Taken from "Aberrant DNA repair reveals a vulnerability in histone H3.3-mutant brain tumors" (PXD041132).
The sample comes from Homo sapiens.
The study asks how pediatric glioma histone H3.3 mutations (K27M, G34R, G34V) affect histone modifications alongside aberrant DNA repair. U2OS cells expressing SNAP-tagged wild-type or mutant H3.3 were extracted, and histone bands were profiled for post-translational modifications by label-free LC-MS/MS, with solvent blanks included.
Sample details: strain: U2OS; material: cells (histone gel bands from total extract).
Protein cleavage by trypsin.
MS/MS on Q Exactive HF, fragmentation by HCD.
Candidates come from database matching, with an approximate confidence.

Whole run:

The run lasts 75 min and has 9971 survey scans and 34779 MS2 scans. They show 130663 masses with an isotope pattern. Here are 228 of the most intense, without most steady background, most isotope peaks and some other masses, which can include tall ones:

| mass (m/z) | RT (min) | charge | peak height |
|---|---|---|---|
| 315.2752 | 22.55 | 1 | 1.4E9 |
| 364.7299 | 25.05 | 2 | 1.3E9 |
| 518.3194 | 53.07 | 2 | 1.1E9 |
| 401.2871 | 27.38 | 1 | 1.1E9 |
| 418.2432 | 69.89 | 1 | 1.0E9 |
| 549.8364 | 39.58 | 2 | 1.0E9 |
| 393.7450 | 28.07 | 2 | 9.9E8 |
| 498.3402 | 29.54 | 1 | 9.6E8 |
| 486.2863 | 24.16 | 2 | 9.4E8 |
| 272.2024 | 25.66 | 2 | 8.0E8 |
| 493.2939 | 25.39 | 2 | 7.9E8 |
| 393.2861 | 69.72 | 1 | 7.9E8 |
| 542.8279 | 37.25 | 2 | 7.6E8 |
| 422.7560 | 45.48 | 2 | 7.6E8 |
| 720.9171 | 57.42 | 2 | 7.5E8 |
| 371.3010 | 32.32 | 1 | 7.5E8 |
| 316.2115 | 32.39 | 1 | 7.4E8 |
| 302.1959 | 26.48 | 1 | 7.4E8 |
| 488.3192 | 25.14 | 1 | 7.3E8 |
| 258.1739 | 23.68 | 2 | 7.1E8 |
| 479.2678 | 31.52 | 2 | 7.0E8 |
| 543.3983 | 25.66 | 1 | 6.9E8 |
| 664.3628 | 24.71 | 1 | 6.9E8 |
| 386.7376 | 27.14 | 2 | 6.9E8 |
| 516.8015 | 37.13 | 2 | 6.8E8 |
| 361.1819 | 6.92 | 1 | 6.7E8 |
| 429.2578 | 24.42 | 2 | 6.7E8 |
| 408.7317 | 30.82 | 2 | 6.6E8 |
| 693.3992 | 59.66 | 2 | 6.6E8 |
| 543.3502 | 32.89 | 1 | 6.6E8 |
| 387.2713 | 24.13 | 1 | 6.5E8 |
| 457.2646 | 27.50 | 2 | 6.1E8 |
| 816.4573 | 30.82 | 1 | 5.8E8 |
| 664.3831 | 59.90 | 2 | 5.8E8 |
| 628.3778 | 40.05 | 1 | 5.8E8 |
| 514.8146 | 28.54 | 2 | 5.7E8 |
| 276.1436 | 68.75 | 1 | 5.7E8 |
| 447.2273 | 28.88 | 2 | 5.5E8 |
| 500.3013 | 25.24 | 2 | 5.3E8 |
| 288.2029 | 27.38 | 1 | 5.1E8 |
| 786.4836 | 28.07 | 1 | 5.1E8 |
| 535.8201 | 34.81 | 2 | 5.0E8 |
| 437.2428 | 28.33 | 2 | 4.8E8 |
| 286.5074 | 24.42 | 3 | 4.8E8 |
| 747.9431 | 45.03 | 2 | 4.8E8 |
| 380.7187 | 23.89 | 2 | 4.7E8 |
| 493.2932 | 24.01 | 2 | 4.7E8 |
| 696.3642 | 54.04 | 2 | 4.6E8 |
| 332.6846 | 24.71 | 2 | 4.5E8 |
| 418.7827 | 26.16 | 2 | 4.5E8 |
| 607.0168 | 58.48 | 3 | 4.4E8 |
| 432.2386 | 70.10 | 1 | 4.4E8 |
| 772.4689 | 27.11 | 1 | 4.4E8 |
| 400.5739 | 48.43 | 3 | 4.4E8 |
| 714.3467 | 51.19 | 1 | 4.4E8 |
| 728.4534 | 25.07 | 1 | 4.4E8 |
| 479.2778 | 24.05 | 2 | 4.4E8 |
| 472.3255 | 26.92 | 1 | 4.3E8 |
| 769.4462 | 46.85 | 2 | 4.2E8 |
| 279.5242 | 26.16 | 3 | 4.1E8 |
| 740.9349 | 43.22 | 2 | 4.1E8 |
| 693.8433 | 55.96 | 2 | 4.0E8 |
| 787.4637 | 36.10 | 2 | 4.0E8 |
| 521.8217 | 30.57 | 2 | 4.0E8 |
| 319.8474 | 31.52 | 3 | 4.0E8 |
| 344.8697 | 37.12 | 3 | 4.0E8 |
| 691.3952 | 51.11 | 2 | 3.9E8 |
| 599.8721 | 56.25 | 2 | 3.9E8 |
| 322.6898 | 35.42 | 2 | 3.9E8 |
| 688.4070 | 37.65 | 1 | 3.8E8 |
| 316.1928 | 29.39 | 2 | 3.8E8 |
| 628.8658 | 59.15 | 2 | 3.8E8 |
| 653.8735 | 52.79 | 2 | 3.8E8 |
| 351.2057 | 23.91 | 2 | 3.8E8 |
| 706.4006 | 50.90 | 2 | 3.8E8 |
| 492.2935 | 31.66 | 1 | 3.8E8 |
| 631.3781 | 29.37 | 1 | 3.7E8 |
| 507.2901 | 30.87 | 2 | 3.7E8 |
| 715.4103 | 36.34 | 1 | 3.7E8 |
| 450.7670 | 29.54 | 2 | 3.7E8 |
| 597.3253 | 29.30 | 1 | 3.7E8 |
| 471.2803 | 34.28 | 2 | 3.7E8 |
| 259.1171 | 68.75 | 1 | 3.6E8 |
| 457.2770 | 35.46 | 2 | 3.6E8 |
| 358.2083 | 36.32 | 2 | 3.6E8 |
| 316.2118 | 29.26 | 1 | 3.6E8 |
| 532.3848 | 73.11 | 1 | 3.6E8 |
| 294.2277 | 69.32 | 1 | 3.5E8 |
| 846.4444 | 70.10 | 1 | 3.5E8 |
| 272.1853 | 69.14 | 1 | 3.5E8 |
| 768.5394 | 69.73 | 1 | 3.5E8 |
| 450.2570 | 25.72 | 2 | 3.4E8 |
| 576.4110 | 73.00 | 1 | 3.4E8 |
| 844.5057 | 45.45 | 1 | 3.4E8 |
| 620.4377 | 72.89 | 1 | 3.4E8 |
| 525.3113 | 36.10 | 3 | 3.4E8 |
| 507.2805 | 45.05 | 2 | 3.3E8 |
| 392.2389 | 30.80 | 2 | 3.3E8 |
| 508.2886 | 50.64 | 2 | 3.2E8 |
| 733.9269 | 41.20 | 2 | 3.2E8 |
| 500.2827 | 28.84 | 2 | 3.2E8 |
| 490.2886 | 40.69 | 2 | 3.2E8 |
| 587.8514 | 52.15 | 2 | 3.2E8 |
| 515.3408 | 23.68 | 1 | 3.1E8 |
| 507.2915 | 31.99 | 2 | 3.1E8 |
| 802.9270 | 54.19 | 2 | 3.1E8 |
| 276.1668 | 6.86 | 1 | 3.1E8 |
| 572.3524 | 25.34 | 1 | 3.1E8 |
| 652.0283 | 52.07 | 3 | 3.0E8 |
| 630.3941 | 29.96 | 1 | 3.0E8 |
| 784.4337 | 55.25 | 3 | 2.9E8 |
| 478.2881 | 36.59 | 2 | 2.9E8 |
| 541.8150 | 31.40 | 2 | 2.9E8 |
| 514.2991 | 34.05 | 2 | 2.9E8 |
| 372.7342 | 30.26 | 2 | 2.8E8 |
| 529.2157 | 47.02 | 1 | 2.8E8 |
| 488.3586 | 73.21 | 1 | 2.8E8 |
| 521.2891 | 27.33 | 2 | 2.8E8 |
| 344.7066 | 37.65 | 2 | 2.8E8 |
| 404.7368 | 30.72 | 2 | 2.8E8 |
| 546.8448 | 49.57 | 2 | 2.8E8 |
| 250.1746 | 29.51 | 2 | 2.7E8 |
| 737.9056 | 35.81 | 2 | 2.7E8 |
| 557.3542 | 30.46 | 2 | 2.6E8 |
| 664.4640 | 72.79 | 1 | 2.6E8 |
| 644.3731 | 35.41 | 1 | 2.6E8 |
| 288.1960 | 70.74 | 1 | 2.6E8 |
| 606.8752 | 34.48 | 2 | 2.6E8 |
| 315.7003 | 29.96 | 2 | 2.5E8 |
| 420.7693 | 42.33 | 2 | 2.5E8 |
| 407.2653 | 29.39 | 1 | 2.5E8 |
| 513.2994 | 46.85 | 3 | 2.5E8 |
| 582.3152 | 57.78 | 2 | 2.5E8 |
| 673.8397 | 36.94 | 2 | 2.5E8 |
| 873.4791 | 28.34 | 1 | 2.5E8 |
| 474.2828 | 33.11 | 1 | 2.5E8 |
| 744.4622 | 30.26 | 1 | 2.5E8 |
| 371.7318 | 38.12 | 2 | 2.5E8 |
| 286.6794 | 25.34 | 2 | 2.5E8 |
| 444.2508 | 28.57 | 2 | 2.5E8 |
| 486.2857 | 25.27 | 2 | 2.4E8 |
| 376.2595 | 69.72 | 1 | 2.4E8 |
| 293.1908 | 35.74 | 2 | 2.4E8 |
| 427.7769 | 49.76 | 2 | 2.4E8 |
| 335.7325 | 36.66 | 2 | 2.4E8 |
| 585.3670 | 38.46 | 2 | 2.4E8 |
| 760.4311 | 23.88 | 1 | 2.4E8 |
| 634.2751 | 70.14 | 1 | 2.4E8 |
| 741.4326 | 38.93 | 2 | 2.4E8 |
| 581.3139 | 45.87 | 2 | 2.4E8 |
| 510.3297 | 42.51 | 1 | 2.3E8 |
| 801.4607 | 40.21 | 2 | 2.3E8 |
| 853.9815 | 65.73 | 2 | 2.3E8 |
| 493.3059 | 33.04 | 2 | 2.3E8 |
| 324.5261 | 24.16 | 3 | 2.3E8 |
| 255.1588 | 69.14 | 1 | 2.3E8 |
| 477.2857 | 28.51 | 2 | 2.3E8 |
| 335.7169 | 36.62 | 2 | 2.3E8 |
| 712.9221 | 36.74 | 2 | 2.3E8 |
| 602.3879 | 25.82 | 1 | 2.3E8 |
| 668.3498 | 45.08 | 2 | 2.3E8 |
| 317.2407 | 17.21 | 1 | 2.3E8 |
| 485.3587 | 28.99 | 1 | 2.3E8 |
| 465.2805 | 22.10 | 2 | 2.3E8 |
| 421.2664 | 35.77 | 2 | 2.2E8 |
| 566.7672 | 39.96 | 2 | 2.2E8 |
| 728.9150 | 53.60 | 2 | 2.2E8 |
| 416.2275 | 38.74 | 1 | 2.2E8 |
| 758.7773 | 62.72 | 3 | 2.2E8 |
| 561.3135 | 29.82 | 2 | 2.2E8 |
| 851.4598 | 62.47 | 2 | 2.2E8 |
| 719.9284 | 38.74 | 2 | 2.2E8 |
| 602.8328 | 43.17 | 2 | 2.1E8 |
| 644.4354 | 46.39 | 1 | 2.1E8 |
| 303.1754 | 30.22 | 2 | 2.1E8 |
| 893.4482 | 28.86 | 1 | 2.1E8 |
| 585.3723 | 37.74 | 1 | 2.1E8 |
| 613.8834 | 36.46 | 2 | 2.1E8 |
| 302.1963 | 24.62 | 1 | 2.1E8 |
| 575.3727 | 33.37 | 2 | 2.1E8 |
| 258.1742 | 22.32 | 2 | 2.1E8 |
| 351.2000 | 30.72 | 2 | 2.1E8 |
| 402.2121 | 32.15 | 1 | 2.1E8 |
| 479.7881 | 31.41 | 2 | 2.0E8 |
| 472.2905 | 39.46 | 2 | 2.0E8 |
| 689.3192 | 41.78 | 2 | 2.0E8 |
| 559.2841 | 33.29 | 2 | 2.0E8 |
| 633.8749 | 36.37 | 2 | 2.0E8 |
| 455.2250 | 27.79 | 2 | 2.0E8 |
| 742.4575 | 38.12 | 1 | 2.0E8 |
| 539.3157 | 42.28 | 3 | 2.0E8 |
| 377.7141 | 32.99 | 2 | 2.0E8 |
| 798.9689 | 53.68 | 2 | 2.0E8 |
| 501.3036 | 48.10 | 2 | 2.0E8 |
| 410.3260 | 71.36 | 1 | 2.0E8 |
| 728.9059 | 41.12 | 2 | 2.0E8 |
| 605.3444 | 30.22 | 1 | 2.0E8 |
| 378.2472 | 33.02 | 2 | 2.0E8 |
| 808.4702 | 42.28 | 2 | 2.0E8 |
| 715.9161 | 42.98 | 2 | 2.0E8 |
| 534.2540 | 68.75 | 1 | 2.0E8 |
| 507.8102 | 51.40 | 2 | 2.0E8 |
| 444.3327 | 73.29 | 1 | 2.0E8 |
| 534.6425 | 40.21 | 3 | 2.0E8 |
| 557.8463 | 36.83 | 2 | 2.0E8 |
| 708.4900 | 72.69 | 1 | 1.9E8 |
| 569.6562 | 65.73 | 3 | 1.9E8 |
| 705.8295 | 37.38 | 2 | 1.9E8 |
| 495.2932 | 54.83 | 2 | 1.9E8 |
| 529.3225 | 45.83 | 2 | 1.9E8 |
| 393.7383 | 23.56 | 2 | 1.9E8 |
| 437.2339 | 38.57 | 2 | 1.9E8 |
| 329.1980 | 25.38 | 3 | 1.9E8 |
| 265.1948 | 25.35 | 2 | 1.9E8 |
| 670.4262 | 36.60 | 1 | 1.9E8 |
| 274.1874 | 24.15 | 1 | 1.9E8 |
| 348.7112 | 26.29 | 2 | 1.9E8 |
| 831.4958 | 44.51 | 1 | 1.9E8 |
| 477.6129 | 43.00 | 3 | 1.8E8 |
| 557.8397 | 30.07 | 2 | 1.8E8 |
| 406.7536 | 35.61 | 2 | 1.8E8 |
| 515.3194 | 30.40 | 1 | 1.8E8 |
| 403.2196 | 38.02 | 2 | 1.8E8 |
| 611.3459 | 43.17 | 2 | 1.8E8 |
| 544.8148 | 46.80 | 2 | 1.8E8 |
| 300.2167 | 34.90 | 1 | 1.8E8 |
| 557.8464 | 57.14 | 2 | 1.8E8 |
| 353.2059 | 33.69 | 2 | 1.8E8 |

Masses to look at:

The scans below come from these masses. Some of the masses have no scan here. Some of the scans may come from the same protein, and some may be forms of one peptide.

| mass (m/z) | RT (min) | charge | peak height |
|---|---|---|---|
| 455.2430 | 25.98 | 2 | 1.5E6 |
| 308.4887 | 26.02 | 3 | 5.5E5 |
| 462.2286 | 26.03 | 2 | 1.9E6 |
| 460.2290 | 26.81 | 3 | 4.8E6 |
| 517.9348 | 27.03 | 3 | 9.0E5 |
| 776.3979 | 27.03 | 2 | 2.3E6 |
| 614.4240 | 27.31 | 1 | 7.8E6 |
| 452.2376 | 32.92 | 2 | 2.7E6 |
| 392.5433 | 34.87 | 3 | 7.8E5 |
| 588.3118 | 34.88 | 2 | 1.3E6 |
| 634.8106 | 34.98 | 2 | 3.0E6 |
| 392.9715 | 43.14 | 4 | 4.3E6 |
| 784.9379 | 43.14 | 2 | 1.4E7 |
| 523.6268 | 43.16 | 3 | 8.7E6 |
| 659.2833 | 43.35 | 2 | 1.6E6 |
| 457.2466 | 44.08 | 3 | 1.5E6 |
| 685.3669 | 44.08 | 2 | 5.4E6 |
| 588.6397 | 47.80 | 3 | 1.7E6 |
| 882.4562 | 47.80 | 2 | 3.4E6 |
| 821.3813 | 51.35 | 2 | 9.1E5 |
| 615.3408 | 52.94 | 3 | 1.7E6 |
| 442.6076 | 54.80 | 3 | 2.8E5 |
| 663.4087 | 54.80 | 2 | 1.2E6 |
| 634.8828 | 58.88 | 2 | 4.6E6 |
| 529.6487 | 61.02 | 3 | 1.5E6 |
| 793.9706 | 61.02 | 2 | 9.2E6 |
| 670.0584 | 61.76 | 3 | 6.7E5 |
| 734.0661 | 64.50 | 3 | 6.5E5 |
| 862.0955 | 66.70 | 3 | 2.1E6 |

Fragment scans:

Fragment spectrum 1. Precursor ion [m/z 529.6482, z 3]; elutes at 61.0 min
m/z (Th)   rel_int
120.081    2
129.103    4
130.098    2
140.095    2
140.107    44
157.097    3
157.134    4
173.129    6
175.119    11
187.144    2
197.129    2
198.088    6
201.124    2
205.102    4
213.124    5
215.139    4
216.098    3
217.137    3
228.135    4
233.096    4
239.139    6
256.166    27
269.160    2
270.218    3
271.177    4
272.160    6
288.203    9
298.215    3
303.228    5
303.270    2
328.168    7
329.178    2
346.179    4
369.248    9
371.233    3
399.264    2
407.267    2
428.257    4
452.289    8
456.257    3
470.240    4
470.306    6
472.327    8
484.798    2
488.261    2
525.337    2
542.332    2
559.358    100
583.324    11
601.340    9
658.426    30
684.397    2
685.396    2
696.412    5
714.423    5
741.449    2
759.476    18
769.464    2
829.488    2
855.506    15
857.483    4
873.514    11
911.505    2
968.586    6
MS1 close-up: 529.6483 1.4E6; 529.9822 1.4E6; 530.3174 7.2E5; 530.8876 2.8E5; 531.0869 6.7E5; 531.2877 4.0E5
Putative peptide: AK[Propionyl]LTMLNTVSK[Propionyl]IR
How sure: 90%
Protein: Endophilin-A2 (SH3GL1, Q99961)
Fragment matches:
175.119 y1 +R
288.203 y2 +I
472.327 y3 +K[Propionyl]
559.358 y4 +S
658.426 y5 +V
759.476 y6 +T
873.514 y7 +N
256.166 b2 +AK[Propionyl]
369.248 b3 +L
470.306 b4 +T
601.340 b5 +M
714.423 b6 +L
271.177 y2-NH3
542.332 y4-NH3
371.233 y6-H2O^2+
855.506 y7-H2O
428.257 y7-H2O^2+
968.586 y8-H2O
484.798 y8-H2O^2+
239.139 b2-NH3
452.289 b4-H2O
583.324 b5-H2O
696.412 b6-H2O
911.505 b8-H2O
456.257 b8-H2O^2+
173.129 int TV-CO
187.144 int LT-CO
197.129 int LT-H2O
198.088 int NT-H2O
201.124 int TV
205.102 int TM-CO
215.139 int LT
216.098 int NT
228.135 int LN
233.096 int TM
270.218 int K[Propionyl]L-CO
272.160 int SK[Propionyl]
298.215 int K[Propionyl]L
328.168 int LTM-H2O
346.179 int LTM
399.264 int K[Propionyl]LT

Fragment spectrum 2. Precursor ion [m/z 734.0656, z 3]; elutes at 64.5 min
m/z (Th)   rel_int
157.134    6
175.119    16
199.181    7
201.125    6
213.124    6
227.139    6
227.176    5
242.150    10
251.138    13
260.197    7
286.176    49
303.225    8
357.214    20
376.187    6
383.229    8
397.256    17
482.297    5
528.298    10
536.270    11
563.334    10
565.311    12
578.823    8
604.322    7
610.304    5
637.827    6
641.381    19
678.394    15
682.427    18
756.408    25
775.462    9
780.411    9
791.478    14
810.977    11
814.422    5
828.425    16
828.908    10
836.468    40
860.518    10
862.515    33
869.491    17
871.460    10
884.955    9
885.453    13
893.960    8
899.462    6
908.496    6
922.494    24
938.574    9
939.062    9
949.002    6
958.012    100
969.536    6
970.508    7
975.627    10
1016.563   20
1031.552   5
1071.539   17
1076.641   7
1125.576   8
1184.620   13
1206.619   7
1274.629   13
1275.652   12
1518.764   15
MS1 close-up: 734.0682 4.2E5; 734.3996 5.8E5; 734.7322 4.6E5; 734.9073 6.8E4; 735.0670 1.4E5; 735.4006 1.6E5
Putative peptide: TK[Propionyl]AGDLRDTGIFLDLMHLK
How sure: 90%
Protein: X-ray repair cross-complementing protein 6 (XRCC6, P12956)
Fragment matches:
260.197 y2 +LK
397.256 y3 +H
528.298 y4 +M
641.381 y5 +L
756.408 y6 +D
869.491 y7 +L
1016.563 y8 +F
836.468 y14^2+
922.494 y16^2+ +GD
958.012 y17^2+ +A
286.176 b2 +TK[Propionyl]
357.214 b3 +A
1071.539 b10
536.270 b10^2+
1184.620 b11 +I
780.411 b14^2+ +FLD
949.002 y17-H2O^2+
893.960 b16-NH3^2+
376.187 int FLD

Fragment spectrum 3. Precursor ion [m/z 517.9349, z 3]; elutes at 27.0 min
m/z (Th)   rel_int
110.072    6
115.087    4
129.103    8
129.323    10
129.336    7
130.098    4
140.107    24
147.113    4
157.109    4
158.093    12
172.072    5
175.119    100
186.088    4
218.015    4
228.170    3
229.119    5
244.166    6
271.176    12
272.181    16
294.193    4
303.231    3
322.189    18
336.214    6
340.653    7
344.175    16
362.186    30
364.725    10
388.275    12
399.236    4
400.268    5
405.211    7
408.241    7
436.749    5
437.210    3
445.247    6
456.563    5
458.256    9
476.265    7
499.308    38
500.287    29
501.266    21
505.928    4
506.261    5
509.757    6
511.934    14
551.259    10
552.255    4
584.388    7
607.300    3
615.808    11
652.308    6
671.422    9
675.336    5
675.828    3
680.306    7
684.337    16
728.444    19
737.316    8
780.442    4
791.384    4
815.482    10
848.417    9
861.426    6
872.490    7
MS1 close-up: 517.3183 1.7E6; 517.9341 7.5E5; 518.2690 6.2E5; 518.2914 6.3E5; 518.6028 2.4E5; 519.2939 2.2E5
Putative peptide: K[Propionyl]HDNEGSGSK[Propionyl]RPK
How sure: 85%
Runners-up: [Propionyl]-KHDNEGSGSK[Propionyl]RPK (5%)
The fragments leave the site open.
Protein: X-ray repair cross-complementing protein 6 (XRCC6, P12956)
Fragment matches, assuming the first:
147.113 y1 +K
244.166 y2 +P
400.268 y3 +R
584.388 y4 +K[Propionyl]
671.422 y5 +S
336.214 y5^2+
728.444 y6 +G
364.725 y6^2+
815.482 y7 +S
408.241 y7^2+
872.490 y8 +G
436.749 y8^2+
615.808 y11^2+ +DNE
684.337 y12^2+ +H
456.563 y12^3+
322.189 b2 +K[Propionyl]H
551.259 b4 +DN
680.306 b5 +E
340.653 b5^2+
737.316 b6 +G
129.103 y1-H2O
399.236 y7-H2O^2+
607.300 y11-NH3^2+
675.336 y12-H2O^2+
675.828 y12-NH3^2+
294.193 a2
652.308 a5
511.934 p-H2O^3+
110.072 imm. H

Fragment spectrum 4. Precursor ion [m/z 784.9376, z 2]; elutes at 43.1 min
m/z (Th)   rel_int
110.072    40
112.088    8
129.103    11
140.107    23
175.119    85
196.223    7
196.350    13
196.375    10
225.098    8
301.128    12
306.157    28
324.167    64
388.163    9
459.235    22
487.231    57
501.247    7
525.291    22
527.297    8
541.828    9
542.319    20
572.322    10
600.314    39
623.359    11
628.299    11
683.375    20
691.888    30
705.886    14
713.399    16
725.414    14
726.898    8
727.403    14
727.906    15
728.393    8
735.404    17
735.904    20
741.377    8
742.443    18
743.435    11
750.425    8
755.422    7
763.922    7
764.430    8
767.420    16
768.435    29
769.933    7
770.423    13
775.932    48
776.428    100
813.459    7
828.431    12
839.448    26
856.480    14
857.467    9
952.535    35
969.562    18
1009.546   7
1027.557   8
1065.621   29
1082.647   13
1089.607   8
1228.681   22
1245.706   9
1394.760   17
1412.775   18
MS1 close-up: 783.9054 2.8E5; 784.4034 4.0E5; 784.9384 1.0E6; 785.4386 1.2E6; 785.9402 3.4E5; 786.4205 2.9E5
Putative peptide: VSHYIINSLPNRR
How sure: 99%
Protein: Crk-like protein (CRKL, P46109)
Fragment matches:
175.119 y1 +R
542.319 y4 +PNR
856.480 y7 +NSL
969.562 y8 +I
1082.647 y9 +I
541.828 y9^2+
1245.706 y10 +Y
623.359 y10^2+
691.888 y11^2+ +H
735.404 y12^2+ +S
324.167 b3 +VSH
487.231 b4 +Y
600.314 b5 +I
713.399 b6 +I
1027.557 b9 +NSL
1394.760 b12 +PNR
525.291 y4-NH3
725.414 y6-NH3
839.448 y7-NH3
952.535 y8-NH3
1065.621 y9-NH3
1228.681 y10-NH3
683.375 y11-NH3^2+
726.898 y12-NH3^2+
306.157 b3-H2O
1009.546 b9-H2O
459.235 a4
572.322 a5
775.932 p-H2O^2+
776.428 p-NH3^2+
225.098 int SH
301.128 int HY
388.163 int SHY
501.247 int SHYI
527.297 int HYII
110.072 imm. H
112.088 imm. R-NH3
727.403 y12-NH3^2+ 13C
727.906 y12-NH3^2+ 13C2
735.904 y12^2+ 13C

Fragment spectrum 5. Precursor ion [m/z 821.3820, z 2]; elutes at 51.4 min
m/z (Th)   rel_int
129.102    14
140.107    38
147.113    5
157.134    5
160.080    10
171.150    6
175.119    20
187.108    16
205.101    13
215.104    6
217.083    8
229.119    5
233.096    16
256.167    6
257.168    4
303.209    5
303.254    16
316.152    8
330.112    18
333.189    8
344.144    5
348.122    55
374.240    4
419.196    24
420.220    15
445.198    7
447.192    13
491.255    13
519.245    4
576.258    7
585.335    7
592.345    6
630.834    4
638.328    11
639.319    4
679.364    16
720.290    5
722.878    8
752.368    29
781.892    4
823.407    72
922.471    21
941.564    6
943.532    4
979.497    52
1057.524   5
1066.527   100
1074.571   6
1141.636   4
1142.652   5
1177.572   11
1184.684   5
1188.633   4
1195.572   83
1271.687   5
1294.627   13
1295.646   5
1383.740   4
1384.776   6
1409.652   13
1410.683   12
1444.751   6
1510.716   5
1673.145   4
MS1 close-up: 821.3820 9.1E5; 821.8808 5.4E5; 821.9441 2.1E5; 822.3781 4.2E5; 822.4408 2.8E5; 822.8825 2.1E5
Putative peptide: MTDVESGVANFASSAR
How sure: 99%
Protein: cAMP-dependent protein kinase inhibitor beta (PKIB, Q9C010)
Fragment matches:
175.119 y1 +R
333.189 y3 +SA
420.220 y4 +S
491.255 y5 +A
638.328 y6 +F
752.368 y7 +N
823.407 y8 +A
922.471 y9 +V
979.497 y10 +G
1066.527 y11 +S
1195.572 y12 +E
1294.627 y13 +V
1409.652 y14 +D
1510.716 y15 +T
233.096 b2 +MT
348.122 b3 +D
447.192 b4 +V
720.290 b7 +ESG
1177.572 y12-H2O
330.112 b3-H2O
205.101 a2
419.196 a4
187.108 int DV-CO
215.104 int DV
217.083 int TD
229.119 int VE
316.152 int TDV
344.144 int DVE

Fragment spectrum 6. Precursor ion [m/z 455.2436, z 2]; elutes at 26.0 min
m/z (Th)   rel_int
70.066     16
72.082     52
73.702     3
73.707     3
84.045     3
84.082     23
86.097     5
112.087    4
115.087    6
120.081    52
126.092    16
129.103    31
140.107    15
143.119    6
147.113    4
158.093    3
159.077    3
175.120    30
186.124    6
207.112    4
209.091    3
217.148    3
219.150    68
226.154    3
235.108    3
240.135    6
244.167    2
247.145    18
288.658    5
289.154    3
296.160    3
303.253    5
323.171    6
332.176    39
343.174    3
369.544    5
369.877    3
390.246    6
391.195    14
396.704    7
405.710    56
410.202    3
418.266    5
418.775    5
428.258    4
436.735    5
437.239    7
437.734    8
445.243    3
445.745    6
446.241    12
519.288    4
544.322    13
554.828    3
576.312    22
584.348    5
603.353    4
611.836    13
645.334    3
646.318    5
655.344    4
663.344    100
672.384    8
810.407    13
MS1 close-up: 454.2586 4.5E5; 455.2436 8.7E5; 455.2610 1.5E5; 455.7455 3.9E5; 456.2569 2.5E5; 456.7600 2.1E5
Putative peptide: VFSGKSER
How sure: 99%
Protein: Heterogeneous nuclear ribonucleoprotein L (HNRNPL, P14866)
Fragment matches:
175.120 y1 +R
576.312 y5
288.658 y5^2+
663.344 y6 +S
332.176 y6^2+
810.407 y7 +F
405.710 y7^2+
247.145 b2 +VF
391.195 b4 +SG
519.288 b5 +K
158.093 y1-NH3
645.334 y6-H2O
646.318 y6-NH3
323.171 y6-H2O^2+
396.704 y7-H2O^2+
219.150 a2
446.241 p-H2O^2+
186.124 int GK
207.112 int FS-CO
235.108 int FS
72.082 imm. V
84.045 imm. E-H2O
84.082 imm. K-NH3
112.087 imm. R-NH3
120.081 imm. F

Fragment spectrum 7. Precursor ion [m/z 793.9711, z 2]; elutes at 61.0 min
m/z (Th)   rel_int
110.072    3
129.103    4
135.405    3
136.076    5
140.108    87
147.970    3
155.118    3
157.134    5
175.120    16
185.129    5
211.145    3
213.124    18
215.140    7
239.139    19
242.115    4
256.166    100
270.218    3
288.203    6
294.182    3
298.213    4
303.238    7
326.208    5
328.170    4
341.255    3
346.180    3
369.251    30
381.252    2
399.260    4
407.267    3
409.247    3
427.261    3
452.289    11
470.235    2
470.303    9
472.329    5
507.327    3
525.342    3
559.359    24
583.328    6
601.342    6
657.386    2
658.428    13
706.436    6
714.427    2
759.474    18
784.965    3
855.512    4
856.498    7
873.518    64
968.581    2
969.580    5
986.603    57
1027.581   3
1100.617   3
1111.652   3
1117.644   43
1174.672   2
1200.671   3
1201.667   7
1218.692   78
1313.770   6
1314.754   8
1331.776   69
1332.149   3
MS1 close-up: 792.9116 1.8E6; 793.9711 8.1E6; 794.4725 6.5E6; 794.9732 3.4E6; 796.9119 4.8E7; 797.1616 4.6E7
Same neutral mass as scan 1, at another charge and at about the same time. Shared peaks include that scan's b6, y1, y2, y3, y4, y5, y6 and y7.
Putative peptide: AK[Propionyl]LTMLNTVSK[Propionyl]IR
How sure: 90%
Protein: Endophilin-A2 (SH3GL1, Q99961)
Fragment matches:
175.120 y1 +R
288.203 y2 +I
472.329 y3 +K[Propionyl]
559.359 y4 +S
658.428 y5 +V
759.474 y6 +T
873.518 y7 +N
986.603 y8 +L
1117.644 y9 +M
1218.692 y10 +T
1331.776 y11 +L
256.166 b2 +AK[Propionyl]
369.251 b3 +L
470.303 b4 +T
601.342 b5 +M
714.427 b6 +L
855.512 y7-H2O
856.498 y7-NH3
969.580 y8-NH3
1100.617 y9-NH3
1200.671 y10-H2O
1201.667 y10-NH3
1313.770 y11-H2O
1314.754 y11-NH3
657.386 y11-H2O^2+
239.139 b2-NH3
452.289 b4-H2O
583.328 b5-H2O
341.255 a3
784.965 p-H2O^2+
215.140 int LT
270.218 int K[Propionyl]L-CO
298.213 int K[Propionyl]L
328.170 int LTM-H2O
346.180 int LTM
381.252 int K[Propionyl]LT-H2O
399.260 int K[Propionyl]LT

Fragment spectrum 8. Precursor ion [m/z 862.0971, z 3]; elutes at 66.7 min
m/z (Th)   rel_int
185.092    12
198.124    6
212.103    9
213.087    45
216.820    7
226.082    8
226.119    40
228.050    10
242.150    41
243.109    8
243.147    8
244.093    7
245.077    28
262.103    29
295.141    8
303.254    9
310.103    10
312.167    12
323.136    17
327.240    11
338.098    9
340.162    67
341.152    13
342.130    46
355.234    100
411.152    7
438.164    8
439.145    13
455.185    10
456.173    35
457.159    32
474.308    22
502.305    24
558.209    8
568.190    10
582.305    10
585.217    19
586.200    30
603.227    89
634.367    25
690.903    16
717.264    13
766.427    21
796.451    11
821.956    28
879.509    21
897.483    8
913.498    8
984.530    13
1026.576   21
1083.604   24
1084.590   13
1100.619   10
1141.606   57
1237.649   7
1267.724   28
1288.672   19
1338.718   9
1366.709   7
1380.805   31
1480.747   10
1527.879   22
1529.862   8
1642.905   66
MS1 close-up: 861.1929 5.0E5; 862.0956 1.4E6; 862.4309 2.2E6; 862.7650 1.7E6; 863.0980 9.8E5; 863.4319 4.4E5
Putative peptide: K[Propionyl]GLFPFTHVK[Propionyl]IFDPQNPDENE
How sure: 80%
Runners-up: [Propionyl]-KGLFPFTHVK[Propionyl]IFDPQNPDENE (10%)
The fragments leave the site open.
Protein: Crk-like protein (CRKL, P46109)
Fragment matches, assuming the first:
262.103 y2 +NE
603.227 y5 +PDE
717.264 y6 +N
242.150 b2 +K[Propionyl]G
355.234 b3 +L
502.305 b4 +F
984.530 b8
1083.604 b9 +V
1267.724 b10 +K[Propionyl]
634.367 b10^2+
1380.805 b11 +I
690.903 b11^2+
1527.879 b12 +F
1642.905 b13 +D
821.956 b13^2+
244.093 y2-H2O
245.077 y2-NH3
585.217 y5-H2O
586.200 y5-NH3
327.240 a3
474.308 a4
185.092 int DP-CO
198.124 int PQ-CO
212.103 int NP
213.087 int DP
226.119 int PQ
243.109 int QN
340.162 int PQN
342.130 int PDE
456.173 int NPDE
582.305 int PFTHV
766.427 int PFTHVK[Propionyl]

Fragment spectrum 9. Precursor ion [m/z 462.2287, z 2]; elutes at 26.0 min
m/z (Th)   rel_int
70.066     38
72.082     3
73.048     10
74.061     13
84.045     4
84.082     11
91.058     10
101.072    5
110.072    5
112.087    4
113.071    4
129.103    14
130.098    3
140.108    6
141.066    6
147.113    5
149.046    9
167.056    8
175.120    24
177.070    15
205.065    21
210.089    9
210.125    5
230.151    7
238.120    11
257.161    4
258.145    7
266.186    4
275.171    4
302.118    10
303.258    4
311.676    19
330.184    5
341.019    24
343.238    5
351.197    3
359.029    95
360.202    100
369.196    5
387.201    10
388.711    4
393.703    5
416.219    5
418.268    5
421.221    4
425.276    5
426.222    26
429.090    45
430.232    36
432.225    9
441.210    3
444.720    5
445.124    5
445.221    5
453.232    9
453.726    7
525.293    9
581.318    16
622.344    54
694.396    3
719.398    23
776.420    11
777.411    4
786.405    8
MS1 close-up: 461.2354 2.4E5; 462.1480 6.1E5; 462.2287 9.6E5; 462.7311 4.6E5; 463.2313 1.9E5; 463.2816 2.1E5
Putative peptide: M[Oxidation]GPPVGGHR
How sure: 99%
Protein: Heterogeneous nuclear ribonucleoprotein L (HNRNPL, P14866)
Fragment matches:
175.120 y1 +R
426.222 y4 +GGH
525.293 y5 +V
622.344 y6 +P
311.676 y6^2+
719.398 y7 +P
360.202 y7^2+
776.420 y8 +G
388.711 y8^2+
205.065 b2 +M[Oxidation]G
302.118 b3 +P
141.066 b2-CH4SO
238.120 b3-CH4SO
177.070 a2
430.232 p-CH4SO^2+
70.066 imm. P
72.082 imm. V
110.072 imm. H
112.087 imm. R-NH3

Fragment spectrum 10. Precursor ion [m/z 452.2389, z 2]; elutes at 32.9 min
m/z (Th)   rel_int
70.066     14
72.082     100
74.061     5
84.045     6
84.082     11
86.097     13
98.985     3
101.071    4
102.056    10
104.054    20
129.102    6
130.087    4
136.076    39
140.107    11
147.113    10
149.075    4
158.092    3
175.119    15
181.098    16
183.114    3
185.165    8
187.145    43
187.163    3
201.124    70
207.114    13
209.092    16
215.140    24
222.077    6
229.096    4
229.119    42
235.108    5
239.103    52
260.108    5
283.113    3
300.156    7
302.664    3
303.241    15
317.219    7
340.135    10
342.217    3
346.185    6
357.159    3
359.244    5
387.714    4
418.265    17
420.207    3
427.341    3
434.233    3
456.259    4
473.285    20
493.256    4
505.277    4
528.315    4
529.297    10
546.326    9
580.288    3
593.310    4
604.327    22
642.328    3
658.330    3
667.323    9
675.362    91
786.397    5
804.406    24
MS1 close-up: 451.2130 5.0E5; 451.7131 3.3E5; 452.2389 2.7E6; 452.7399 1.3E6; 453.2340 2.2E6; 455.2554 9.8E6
Putative peptide: VEAMNK[Propionyl]R
How sure: 90%
Protein: X-ray repair cross-complementing protein 6 (XRCC6, P12956)
Fragment matches:
175.119 y1 +R
359.244 y2 +K[Propionyl]
473.285 y3 +N
604.327 y4 +M
302.664 y4^2+
675.362 y5 +A
804.406 y6 +E
229.119 b2 +VE
300.156 b3 +A
158.092 y1-NH3
342.217 y2-NH3
456.259 y3-NH3
658.330 y5-NH3
786.397 y6-H2O
201.124 a2
72.082 imm. V
84.045 imm. E-H2O
102.056 imm. E
104.054 imm. M

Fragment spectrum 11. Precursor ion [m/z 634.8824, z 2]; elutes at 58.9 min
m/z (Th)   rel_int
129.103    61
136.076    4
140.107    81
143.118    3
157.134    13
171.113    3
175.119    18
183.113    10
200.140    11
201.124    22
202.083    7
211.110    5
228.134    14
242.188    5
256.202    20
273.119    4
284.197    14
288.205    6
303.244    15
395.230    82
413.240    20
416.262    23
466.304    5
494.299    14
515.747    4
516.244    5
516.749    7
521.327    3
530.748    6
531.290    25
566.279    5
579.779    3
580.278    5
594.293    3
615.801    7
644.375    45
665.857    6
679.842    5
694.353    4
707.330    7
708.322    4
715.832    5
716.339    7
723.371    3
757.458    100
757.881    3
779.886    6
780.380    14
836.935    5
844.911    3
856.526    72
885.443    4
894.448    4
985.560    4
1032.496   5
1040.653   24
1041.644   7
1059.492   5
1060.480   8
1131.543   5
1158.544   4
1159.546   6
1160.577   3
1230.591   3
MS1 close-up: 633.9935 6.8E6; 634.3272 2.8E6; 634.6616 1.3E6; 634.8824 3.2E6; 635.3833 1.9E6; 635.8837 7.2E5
Putative peptide: EVK[Propionyl]VLLDQLR
How sure: 90%
Protein: Adipocyte plasma membrane-associated protein (APMAP, Q9HDC9)
Fragment matches:
175.119 y1 +R
288.205 y2 +L
416.262 y3 +Q
531.290 y4 +D
644.375 y5 +L
757.458 y6 +L
856.526 y7 +V
1040.653 y8 +K[Propionyl]
413.240 b3 +EVK[Propionyl]
211.110 b2-H2O
395.230 b3-H2O
494.299 b4-H2O
201.124 a2
256.202 int VK[Propionyl]-CO
284.197 int VK[Propionyl]

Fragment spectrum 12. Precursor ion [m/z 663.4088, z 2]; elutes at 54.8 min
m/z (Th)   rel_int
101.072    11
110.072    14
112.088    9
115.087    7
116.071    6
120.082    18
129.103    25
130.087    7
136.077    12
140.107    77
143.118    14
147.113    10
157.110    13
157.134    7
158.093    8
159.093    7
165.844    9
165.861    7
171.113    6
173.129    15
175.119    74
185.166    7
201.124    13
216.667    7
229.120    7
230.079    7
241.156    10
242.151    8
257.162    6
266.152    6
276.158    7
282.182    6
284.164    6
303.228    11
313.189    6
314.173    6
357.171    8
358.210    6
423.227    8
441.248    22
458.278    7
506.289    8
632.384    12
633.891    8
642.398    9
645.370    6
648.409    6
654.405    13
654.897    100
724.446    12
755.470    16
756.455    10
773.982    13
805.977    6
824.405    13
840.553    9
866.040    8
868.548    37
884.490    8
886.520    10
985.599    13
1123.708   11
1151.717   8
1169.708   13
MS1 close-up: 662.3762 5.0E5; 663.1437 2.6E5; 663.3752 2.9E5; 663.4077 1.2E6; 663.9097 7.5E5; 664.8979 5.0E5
Putative peptide: RK[Propionyl]VMLALPSVR
How sure: 90%
Protein: Protein phosphatase 1 regulatory subunit 7 (PPP1R7, Q15435)
Fragment matches:
175.119 y1 +R
458.278 y4 +PSV
642.398 y6 +AL
886.520 y8 +ML
985.599 y9 +V
1169.708 y10 +K[Propionyl]
755.470 b6
868.548 b7 +L
1151.717 b10 +PSV
157.110 y1-H2O
158.093 y1-NH3
257.162 y2-NH3
441.248 y4-NH3
313.189 y6-NH3^2+
840.553 a7
1123.708 a10
654.405 p-H2O^2+
654.897 p-NH3^2+
266.152 int PSV-H2O
282.182 int ALP
284.164 int PSV
112.088 imm. R-NH3

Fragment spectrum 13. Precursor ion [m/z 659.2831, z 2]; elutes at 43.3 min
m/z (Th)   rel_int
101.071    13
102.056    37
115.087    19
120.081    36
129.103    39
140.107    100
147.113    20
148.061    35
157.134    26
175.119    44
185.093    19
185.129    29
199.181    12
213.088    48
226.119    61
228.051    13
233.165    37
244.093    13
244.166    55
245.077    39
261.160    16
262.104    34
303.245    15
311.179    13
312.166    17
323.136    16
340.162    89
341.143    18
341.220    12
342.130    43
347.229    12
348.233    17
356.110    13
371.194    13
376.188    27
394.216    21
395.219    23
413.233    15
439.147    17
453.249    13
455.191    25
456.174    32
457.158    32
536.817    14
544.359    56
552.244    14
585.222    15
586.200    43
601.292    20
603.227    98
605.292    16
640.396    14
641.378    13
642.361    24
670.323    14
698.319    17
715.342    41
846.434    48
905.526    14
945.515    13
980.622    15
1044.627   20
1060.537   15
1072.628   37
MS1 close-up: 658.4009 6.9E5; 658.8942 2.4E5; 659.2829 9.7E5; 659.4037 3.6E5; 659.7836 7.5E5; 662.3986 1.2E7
Putative peptide: IFDPQNPDENE
How sure: 99%
Protein: Crk-like protein (CRKL, P46109)
Fragment matches:
148.061 y1 +E
262.104 y2 +N
603.227 y5 +PDE
261.160 b2 +IF
376.188 b3 +D
715.342 b6 +PQN
244.093 y2-H2O
245.077 y2-NH3
585.222 y5-H2O
586.200 y5-NH3
698.319 b6-NH3
233.165 a2
340.162 int PQN
342.130 int PDE
455.191 int DPQN
456.174 int NPDE
552.244 int PQNPD
101.071 imm. Q
102.056 imm. E
120.081 imm. F

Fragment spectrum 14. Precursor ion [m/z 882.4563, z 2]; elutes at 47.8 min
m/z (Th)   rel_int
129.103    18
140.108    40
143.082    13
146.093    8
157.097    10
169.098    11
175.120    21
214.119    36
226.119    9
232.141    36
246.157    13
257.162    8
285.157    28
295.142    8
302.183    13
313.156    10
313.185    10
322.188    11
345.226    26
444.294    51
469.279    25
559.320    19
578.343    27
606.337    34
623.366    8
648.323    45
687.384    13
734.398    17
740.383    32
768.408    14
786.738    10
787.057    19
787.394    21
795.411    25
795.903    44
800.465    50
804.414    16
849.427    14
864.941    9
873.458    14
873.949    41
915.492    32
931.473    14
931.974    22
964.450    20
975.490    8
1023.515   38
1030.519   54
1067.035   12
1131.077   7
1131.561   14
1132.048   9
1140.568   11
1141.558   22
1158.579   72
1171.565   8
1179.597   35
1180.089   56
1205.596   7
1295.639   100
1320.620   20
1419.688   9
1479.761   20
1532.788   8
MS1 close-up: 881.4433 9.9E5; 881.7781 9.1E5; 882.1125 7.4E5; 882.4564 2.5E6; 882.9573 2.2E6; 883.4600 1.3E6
Putative peptide: GVQK[Propionyl]HQDDLQDVIGR
How sure: 90%
Protein: Deoxyribonuclease TATDN1 (TATDN1, Q6P1N9)
Fragment matches:
175.120 y1 +R
232.141 y2 +G
345.226 y3 +I
444.294 y4 +V
559.320 y5 +D
687.384 y6 +Q
800.465 y7 +L
915.492 y8 +D
1030.519 y9 +D
1158.579 y10 +Q
1295.639 y11 +H
648.323 y11^2+
1479.761 y12 +K[Propionyl]
740.383 y12^2+
804.414 y13^2+ +Q
157.097 b2 +GV
285.157 b3 +Q
469.279 b4 +K[Propionyl]
606.337 b5 +H
734.398 b6 +Q
849.427 b7 +D
964.450 b8 +D
1205.596 b10 +LQ
1320.620 b11 +D
1419.688 b12 +V
1532.788 b13 +I
1140.568 y10-H2O
1141.558 y10-NH3
795.903 y13-NH3^2+
129.103 a2
257.162 a3
578.343 a5
873.458 p-H2O^2+
873.949 p-NH3^2+
322.188 int K[Propionyl]H

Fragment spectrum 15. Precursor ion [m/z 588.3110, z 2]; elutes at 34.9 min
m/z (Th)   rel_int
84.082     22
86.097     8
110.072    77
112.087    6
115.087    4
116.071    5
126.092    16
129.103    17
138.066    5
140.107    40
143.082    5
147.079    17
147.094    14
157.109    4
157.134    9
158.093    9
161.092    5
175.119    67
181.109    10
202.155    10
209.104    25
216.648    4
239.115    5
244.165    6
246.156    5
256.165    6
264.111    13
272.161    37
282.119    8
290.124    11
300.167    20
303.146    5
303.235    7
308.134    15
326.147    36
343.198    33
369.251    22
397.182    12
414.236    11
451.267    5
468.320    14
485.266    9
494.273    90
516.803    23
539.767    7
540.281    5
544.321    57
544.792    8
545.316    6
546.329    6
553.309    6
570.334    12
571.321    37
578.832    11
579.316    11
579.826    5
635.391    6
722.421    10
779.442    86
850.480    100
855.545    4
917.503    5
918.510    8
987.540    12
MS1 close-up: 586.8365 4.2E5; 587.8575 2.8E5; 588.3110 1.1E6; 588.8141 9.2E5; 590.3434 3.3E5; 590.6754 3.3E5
Putative peptide: STHAGSK[Propionyl]YIR
How sure: 90%
Protein: Deoxyribonuclease TATDN1 (TATDN1, Q6P1N9)
Fragment matches:
175.119 y1 +R
451.267 y3 +YI
635.391 y4 +K[Propionyl]
722.421 y5 +S
779.442 y6 +G
850.480 y7 +A
987.540 y8 +H
494.273 y8^2+
544.792 y9^2+ +T
326.147 b3 +STH
397.182 b4 +A
157.109 y1-H2O
158.093 y1-NH3
485.266 y8-H2O^2+
308.134 b3-H2O
161.092 a2
181.109 int HA-CO
209.104 int HA
239.115 int TH
244.165 int SK[Propionyl]-CO
272.161 int SK[Propionyl]
86.097 imm. L/I
110.072 imm. H
112.087 imm. R-NH3

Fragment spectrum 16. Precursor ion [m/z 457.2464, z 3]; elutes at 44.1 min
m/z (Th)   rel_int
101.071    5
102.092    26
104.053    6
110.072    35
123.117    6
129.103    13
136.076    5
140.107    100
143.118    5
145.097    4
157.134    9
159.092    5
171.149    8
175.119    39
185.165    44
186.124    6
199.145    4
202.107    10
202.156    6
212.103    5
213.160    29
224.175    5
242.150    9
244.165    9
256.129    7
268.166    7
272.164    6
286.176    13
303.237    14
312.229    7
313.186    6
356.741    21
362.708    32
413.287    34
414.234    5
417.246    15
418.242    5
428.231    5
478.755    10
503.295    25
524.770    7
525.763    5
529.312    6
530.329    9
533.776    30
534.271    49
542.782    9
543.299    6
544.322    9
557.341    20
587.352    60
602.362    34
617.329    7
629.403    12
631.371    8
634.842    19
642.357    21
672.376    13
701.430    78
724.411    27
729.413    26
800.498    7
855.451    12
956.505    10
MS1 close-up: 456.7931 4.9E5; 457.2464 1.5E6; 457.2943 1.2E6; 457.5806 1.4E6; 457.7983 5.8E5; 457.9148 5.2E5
Putative peptide: TK[Propionyl]QTMHGILER
How sure: 90%
Protein: Fructose-2,6-bisphosphatase TIGAR (TIGAR, Q9NQ88)
Fragment matches:
175.119 y1 +R
417.246 y3 +LE
530.329 y4 +I
587.352 y5 +G
724.411 y6 +H
362.708 y6^2+
855.451 y7 +M
428.231 y7^2+
956.505 y8 +T
478.755 y8^2+
542.782 y9^2+ +Q
634.842 y10^2+ +K[Propionyl]
286.176 b2 +TK[Propionyl]
414.234 b3 +Q
533.776 y9-H2O^2+
534.271 y9-NH3^2+
268.166 b2-H2O
101.071 imm. Q
104.053 imm. M
110.072 imm. H

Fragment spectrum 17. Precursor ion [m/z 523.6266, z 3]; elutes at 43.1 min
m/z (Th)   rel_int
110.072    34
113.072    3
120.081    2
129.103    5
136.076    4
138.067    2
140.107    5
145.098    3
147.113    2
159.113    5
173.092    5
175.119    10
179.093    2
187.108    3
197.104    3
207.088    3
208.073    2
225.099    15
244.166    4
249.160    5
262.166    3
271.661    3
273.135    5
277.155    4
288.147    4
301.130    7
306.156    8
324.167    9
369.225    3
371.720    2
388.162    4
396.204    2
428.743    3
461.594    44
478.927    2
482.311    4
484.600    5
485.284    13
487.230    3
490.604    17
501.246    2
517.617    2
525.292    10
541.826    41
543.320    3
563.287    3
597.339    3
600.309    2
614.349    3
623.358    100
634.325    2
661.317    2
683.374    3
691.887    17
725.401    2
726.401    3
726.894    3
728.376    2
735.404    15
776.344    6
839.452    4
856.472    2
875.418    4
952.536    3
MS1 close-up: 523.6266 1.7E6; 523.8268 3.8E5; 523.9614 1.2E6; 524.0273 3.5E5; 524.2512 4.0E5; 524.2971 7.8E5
The same neutral mass as scan 4, in a different charge state and at about the same time. Recurring here: scan 4's b4, b5, y1, y7, y9^2+, y10^2+, y11^2+ and y12^2+.
Putative peptide: VSHYIINSLPNRR
How sure: 99%
Protein: Crk-like protein (CRKL, P46109)
Fragment matches:
175.119 y1 +R
271.661 y4^2+ +PNR
371.720 y6^2+ +SL
856.472 y7 +N
428.743 y7^2+
485.284 y8^2+ +I
541.826 y9^2+ +I
623.358 y10^2+ +Y
691.887 y11^2+ +H
461.594 y11^3+
735.404 y12^2+ +S
490.604 y12^3+
187.108 b2 +VS
324.167 b3 +H
487.230 b4 +Y
600.309 b5 +I
525.292 y4-NH3
725.401 y6-NH3
839.452 y7-NH3
952.536 y8-NH3
614.349 y10-H2O^2+
683.374 y11-NH3^2+
726.401 y12-H2O^2+
726.894 y12-NH3^2+
306.156 b3-H2O
159.113 a2
197.104 int SH-CO
207.088 int SH-H2O
225.099 int SH
249.160 int YI-CO
273.135 int HY-CO
277.155 int YI
301.130 int HY
388.162 int SHY
501.246 int SHYI
110.072 imm. H
136.076 imm. Y

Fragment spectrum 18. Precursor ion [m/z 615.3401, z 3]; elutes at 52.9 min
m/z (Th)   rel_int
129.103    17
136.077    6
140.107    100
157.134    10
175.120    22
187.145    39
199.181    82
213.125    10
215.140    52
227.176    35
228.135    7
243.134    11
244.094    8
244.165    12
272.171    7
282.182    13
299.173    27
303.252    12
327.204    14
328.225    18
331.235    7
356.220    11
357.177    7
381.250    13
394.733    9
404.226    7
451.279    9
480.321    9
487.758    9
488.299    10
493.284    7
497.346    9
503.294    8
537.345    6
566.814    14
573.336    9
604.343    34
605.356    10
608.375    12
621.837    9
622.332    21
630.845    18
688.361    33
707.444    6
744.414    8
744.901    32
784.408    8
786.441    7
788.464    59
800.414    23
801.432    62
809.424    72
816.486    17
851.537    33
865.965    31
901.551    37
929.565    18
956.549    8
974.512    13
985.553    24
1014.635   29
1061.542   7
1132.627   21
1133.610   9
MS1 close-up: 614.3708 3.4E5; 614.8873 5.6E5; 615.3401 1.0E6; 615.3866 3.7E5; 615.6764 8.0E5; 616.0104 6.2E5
Putative peptide: ILELDQFK[Propionyl]GQQGQKR
How sure: 90%
Protein: X-ray repair cross-complementing protein 6 (XRCC6, P12956)
Fragment matches:
175.120 y1 +R
488.299 y4 +GQK
744.414 y6 +QQ
801.432 y7 +G
985.553 y8 +K[Propionyl]
493.284 y8^2+
1132.627 y9 +F
566.814 y9^2+
630.845 y10^2+ +Q
688.361 y11^2+ +D
744.901 y12^2+ +L
809.424 y13^2+ +E
865.965 y14^2+ +L
227.176 b2 +IL
356.220 b3 +E
784.408 y7-NH3
622.332 y10-NH3^2+
800.414 y13-H2O^2+
199.181 a2
328.225 a3
215.140 int LE-CO
243.134 int LE
244.094 int DQ
357.177 int LDQ

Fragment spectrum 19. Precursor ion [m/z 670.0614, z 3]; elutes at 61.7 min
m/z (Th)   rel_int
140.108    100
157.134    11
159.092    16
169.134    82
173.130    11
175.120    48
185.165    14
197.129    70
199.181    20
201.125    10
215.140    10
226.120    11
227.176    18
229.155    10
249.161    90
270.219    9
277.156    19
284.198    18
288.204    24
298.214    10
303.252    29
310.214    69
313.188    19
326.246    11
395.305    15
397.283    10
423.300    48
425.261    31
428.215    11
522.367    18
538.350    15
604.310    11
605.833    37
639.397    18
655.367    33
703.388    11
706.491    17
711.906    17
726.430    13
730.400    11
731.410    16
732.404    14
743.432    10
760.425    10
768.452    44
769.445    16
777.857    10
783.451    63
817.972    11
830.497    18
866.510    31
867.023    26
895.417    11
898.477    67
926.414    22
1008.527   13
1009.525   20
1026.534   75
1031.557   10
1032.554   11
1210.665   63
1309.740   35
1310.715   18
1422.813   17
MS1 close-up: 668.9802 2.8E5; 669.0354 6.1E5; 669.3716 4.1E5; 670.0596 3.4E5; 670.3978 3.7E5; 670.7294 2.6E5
Putative peptide: LYPVLLVK[Propionyl]QDGSTIHIR
How sure: 90%
Protein: Large ribosomal subunit protein mL55 (MRPL55, Q7Z7F7)
Fragment matches:
175.120 y1 +R
288.204 y2 +I
425.261 y3 +H
538.350 y4 +I
639.397 y5 +T
726.430 y6 +S
783.451 y7 +G
898.477 y8 +D
1026.534 y9 +Q
1210.665 y10 +K[Propionyl]
605.833 y10^2+
1309.740 y11 +V
655.367 y11^2+
1422.813 y12 +L
711.906 y12^2+
768.452 y13^2+ +L
866.510 y15^2+ +PV
277.156 b2 +LY
1008.527 y9-H2O
249.161 a2
169.134 int PV-CO
197.129 int PV
199.181 int LL-CO
215.140 int TI
227.176 int LL
284.198 int VK[Propionyl]
310.214 int PVL
313.188 int K[Propionyl]Q
326.246 int VLL
397.283 int LVK[Propionyl]
423.300 int PVLL
428.215 int K[Propionyl]QD
522.367 int PVLLV
706.491 int PVLLVK[Propionyl]

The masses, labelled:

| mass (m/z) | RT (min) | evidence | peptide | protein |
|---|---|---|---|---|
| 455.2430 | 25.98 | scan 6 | VFSGKSER | HNRNPL |
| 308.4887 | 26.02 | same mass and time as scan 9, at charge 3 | M[Oxidation]GPPVGGHR | HNRNPL |
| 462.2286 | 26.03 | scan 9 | M[Oxidation]GPPVGGHR | HNRNPL |
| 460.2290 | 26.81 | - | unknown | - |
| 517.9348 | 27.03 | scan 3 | K[Propionyl]HDNEGSGSK[Propionyl]RPK (site uncertain) | XRCC6 |
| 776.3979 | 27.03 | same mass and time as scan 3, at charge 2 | K[Propionyl]HDNEGSGSK[Propionyl]RPK (site uncertain) | XRCC6 |
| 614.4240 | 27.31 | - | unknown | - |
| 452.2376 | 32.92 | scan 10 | VEAMNK[Propionyl]R | XRCC6 |
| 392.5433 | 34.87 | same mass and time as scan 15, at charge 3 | STHAGSK[Propionyl]YIR | TATDN1 |
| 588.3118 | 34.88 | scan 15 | STHAGSK[Propionyl]YIR | TATDN1 |
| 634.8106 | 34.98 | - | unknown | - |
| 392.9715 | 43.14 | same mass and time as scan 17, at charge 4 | VSHYIINSLPNRR | CRKL |
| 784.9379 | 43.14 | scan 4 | VSHYIINSLPNRR | CRKL |
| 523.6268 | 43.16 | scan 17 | VSHYIINSLPNRR | CRKL |
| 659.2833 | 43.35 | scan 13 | IFDPQNPDENE | CRKL |
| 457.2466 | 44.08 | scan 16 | TK[Propionyl]QTMHGILER | TIGAR |
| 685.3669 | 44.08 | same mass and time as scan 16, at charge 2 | TK[Propionyl]QTMHGILER | TIGAR |
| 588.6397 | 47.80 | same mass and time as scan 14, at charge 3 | GVQK[Propionyl]HQDDLQDVIGR | TATDN1 |
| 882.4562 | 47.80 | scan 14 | GVQK[Propionyl]HQDDLQDVIGR | TATDN1 |
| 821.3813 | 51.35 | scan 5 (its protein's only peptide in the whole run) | MTDVESGVANFASSAR | PKIB (rests on one peptide) |
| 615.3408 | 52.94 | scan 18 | ILELDQFK[Propionyl]GQQGQKR | XRCC6 |
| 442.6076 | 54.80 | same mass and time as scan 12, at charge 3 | RK[Propionyl]VMLALPSVR | PPP1R7 |
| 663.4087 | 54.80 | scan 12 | RK[Propionyl]VMLALPSVR | PPP1R7 |
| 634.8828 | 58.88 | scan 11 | EVK[Propionyl]VLLDQLR | APMAP |
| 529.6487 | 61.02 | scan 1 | AK[Propionyl]LTMLNTVSK[Propionyl]IR | SH3GL1 |
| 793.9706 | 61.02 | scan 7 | AK[Propionyl]LTMLNTVSK[Propionyl]IR | SH3GL1 |
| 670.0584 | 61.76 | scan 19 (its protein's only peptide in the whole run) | LYPVLLVK[Propionyl]QDGSTIHIR | MRPL55 (rests on one peptide) |
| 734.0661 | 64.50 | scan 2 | TK[Propionyl]AGDLRDTGIFLDLMHLK | XRCC6 |
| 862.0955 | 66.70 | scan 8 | K[Propionyl]GLFPFTHVK[Propionyl]IFDPQNPDENE (site uncertain) | CRKL |

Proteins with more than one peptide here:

- Scans 2, 3, 10 and 18: 4 peptides of X-ray repair cross-complementing protein 6 (XRCC6, P12956). These scans cover residues 116-130, 188-206, 511-517 and 544-556 of its 609 residues.
- Scans 4, 8, 13 and 17: 3 peptides of Crk-like protein (CRKL, P46109). These scans cover residues 58-70 and 283-303 of its 303 residues.
- Scans 6 and 9: 2 peptides of Heterogeneous nuclear ribonucleoprotein L (HNRNPL, P14866). These scans cover residues 345-353 and 534-541 of its 589 residues.
- Scans 14 and 15: 2 peptides of Deoxyribonuclease TATDN1 (TATDN1, Q6P1N9). These scans cover residues 24-38 and 230-239 of its 297 residues.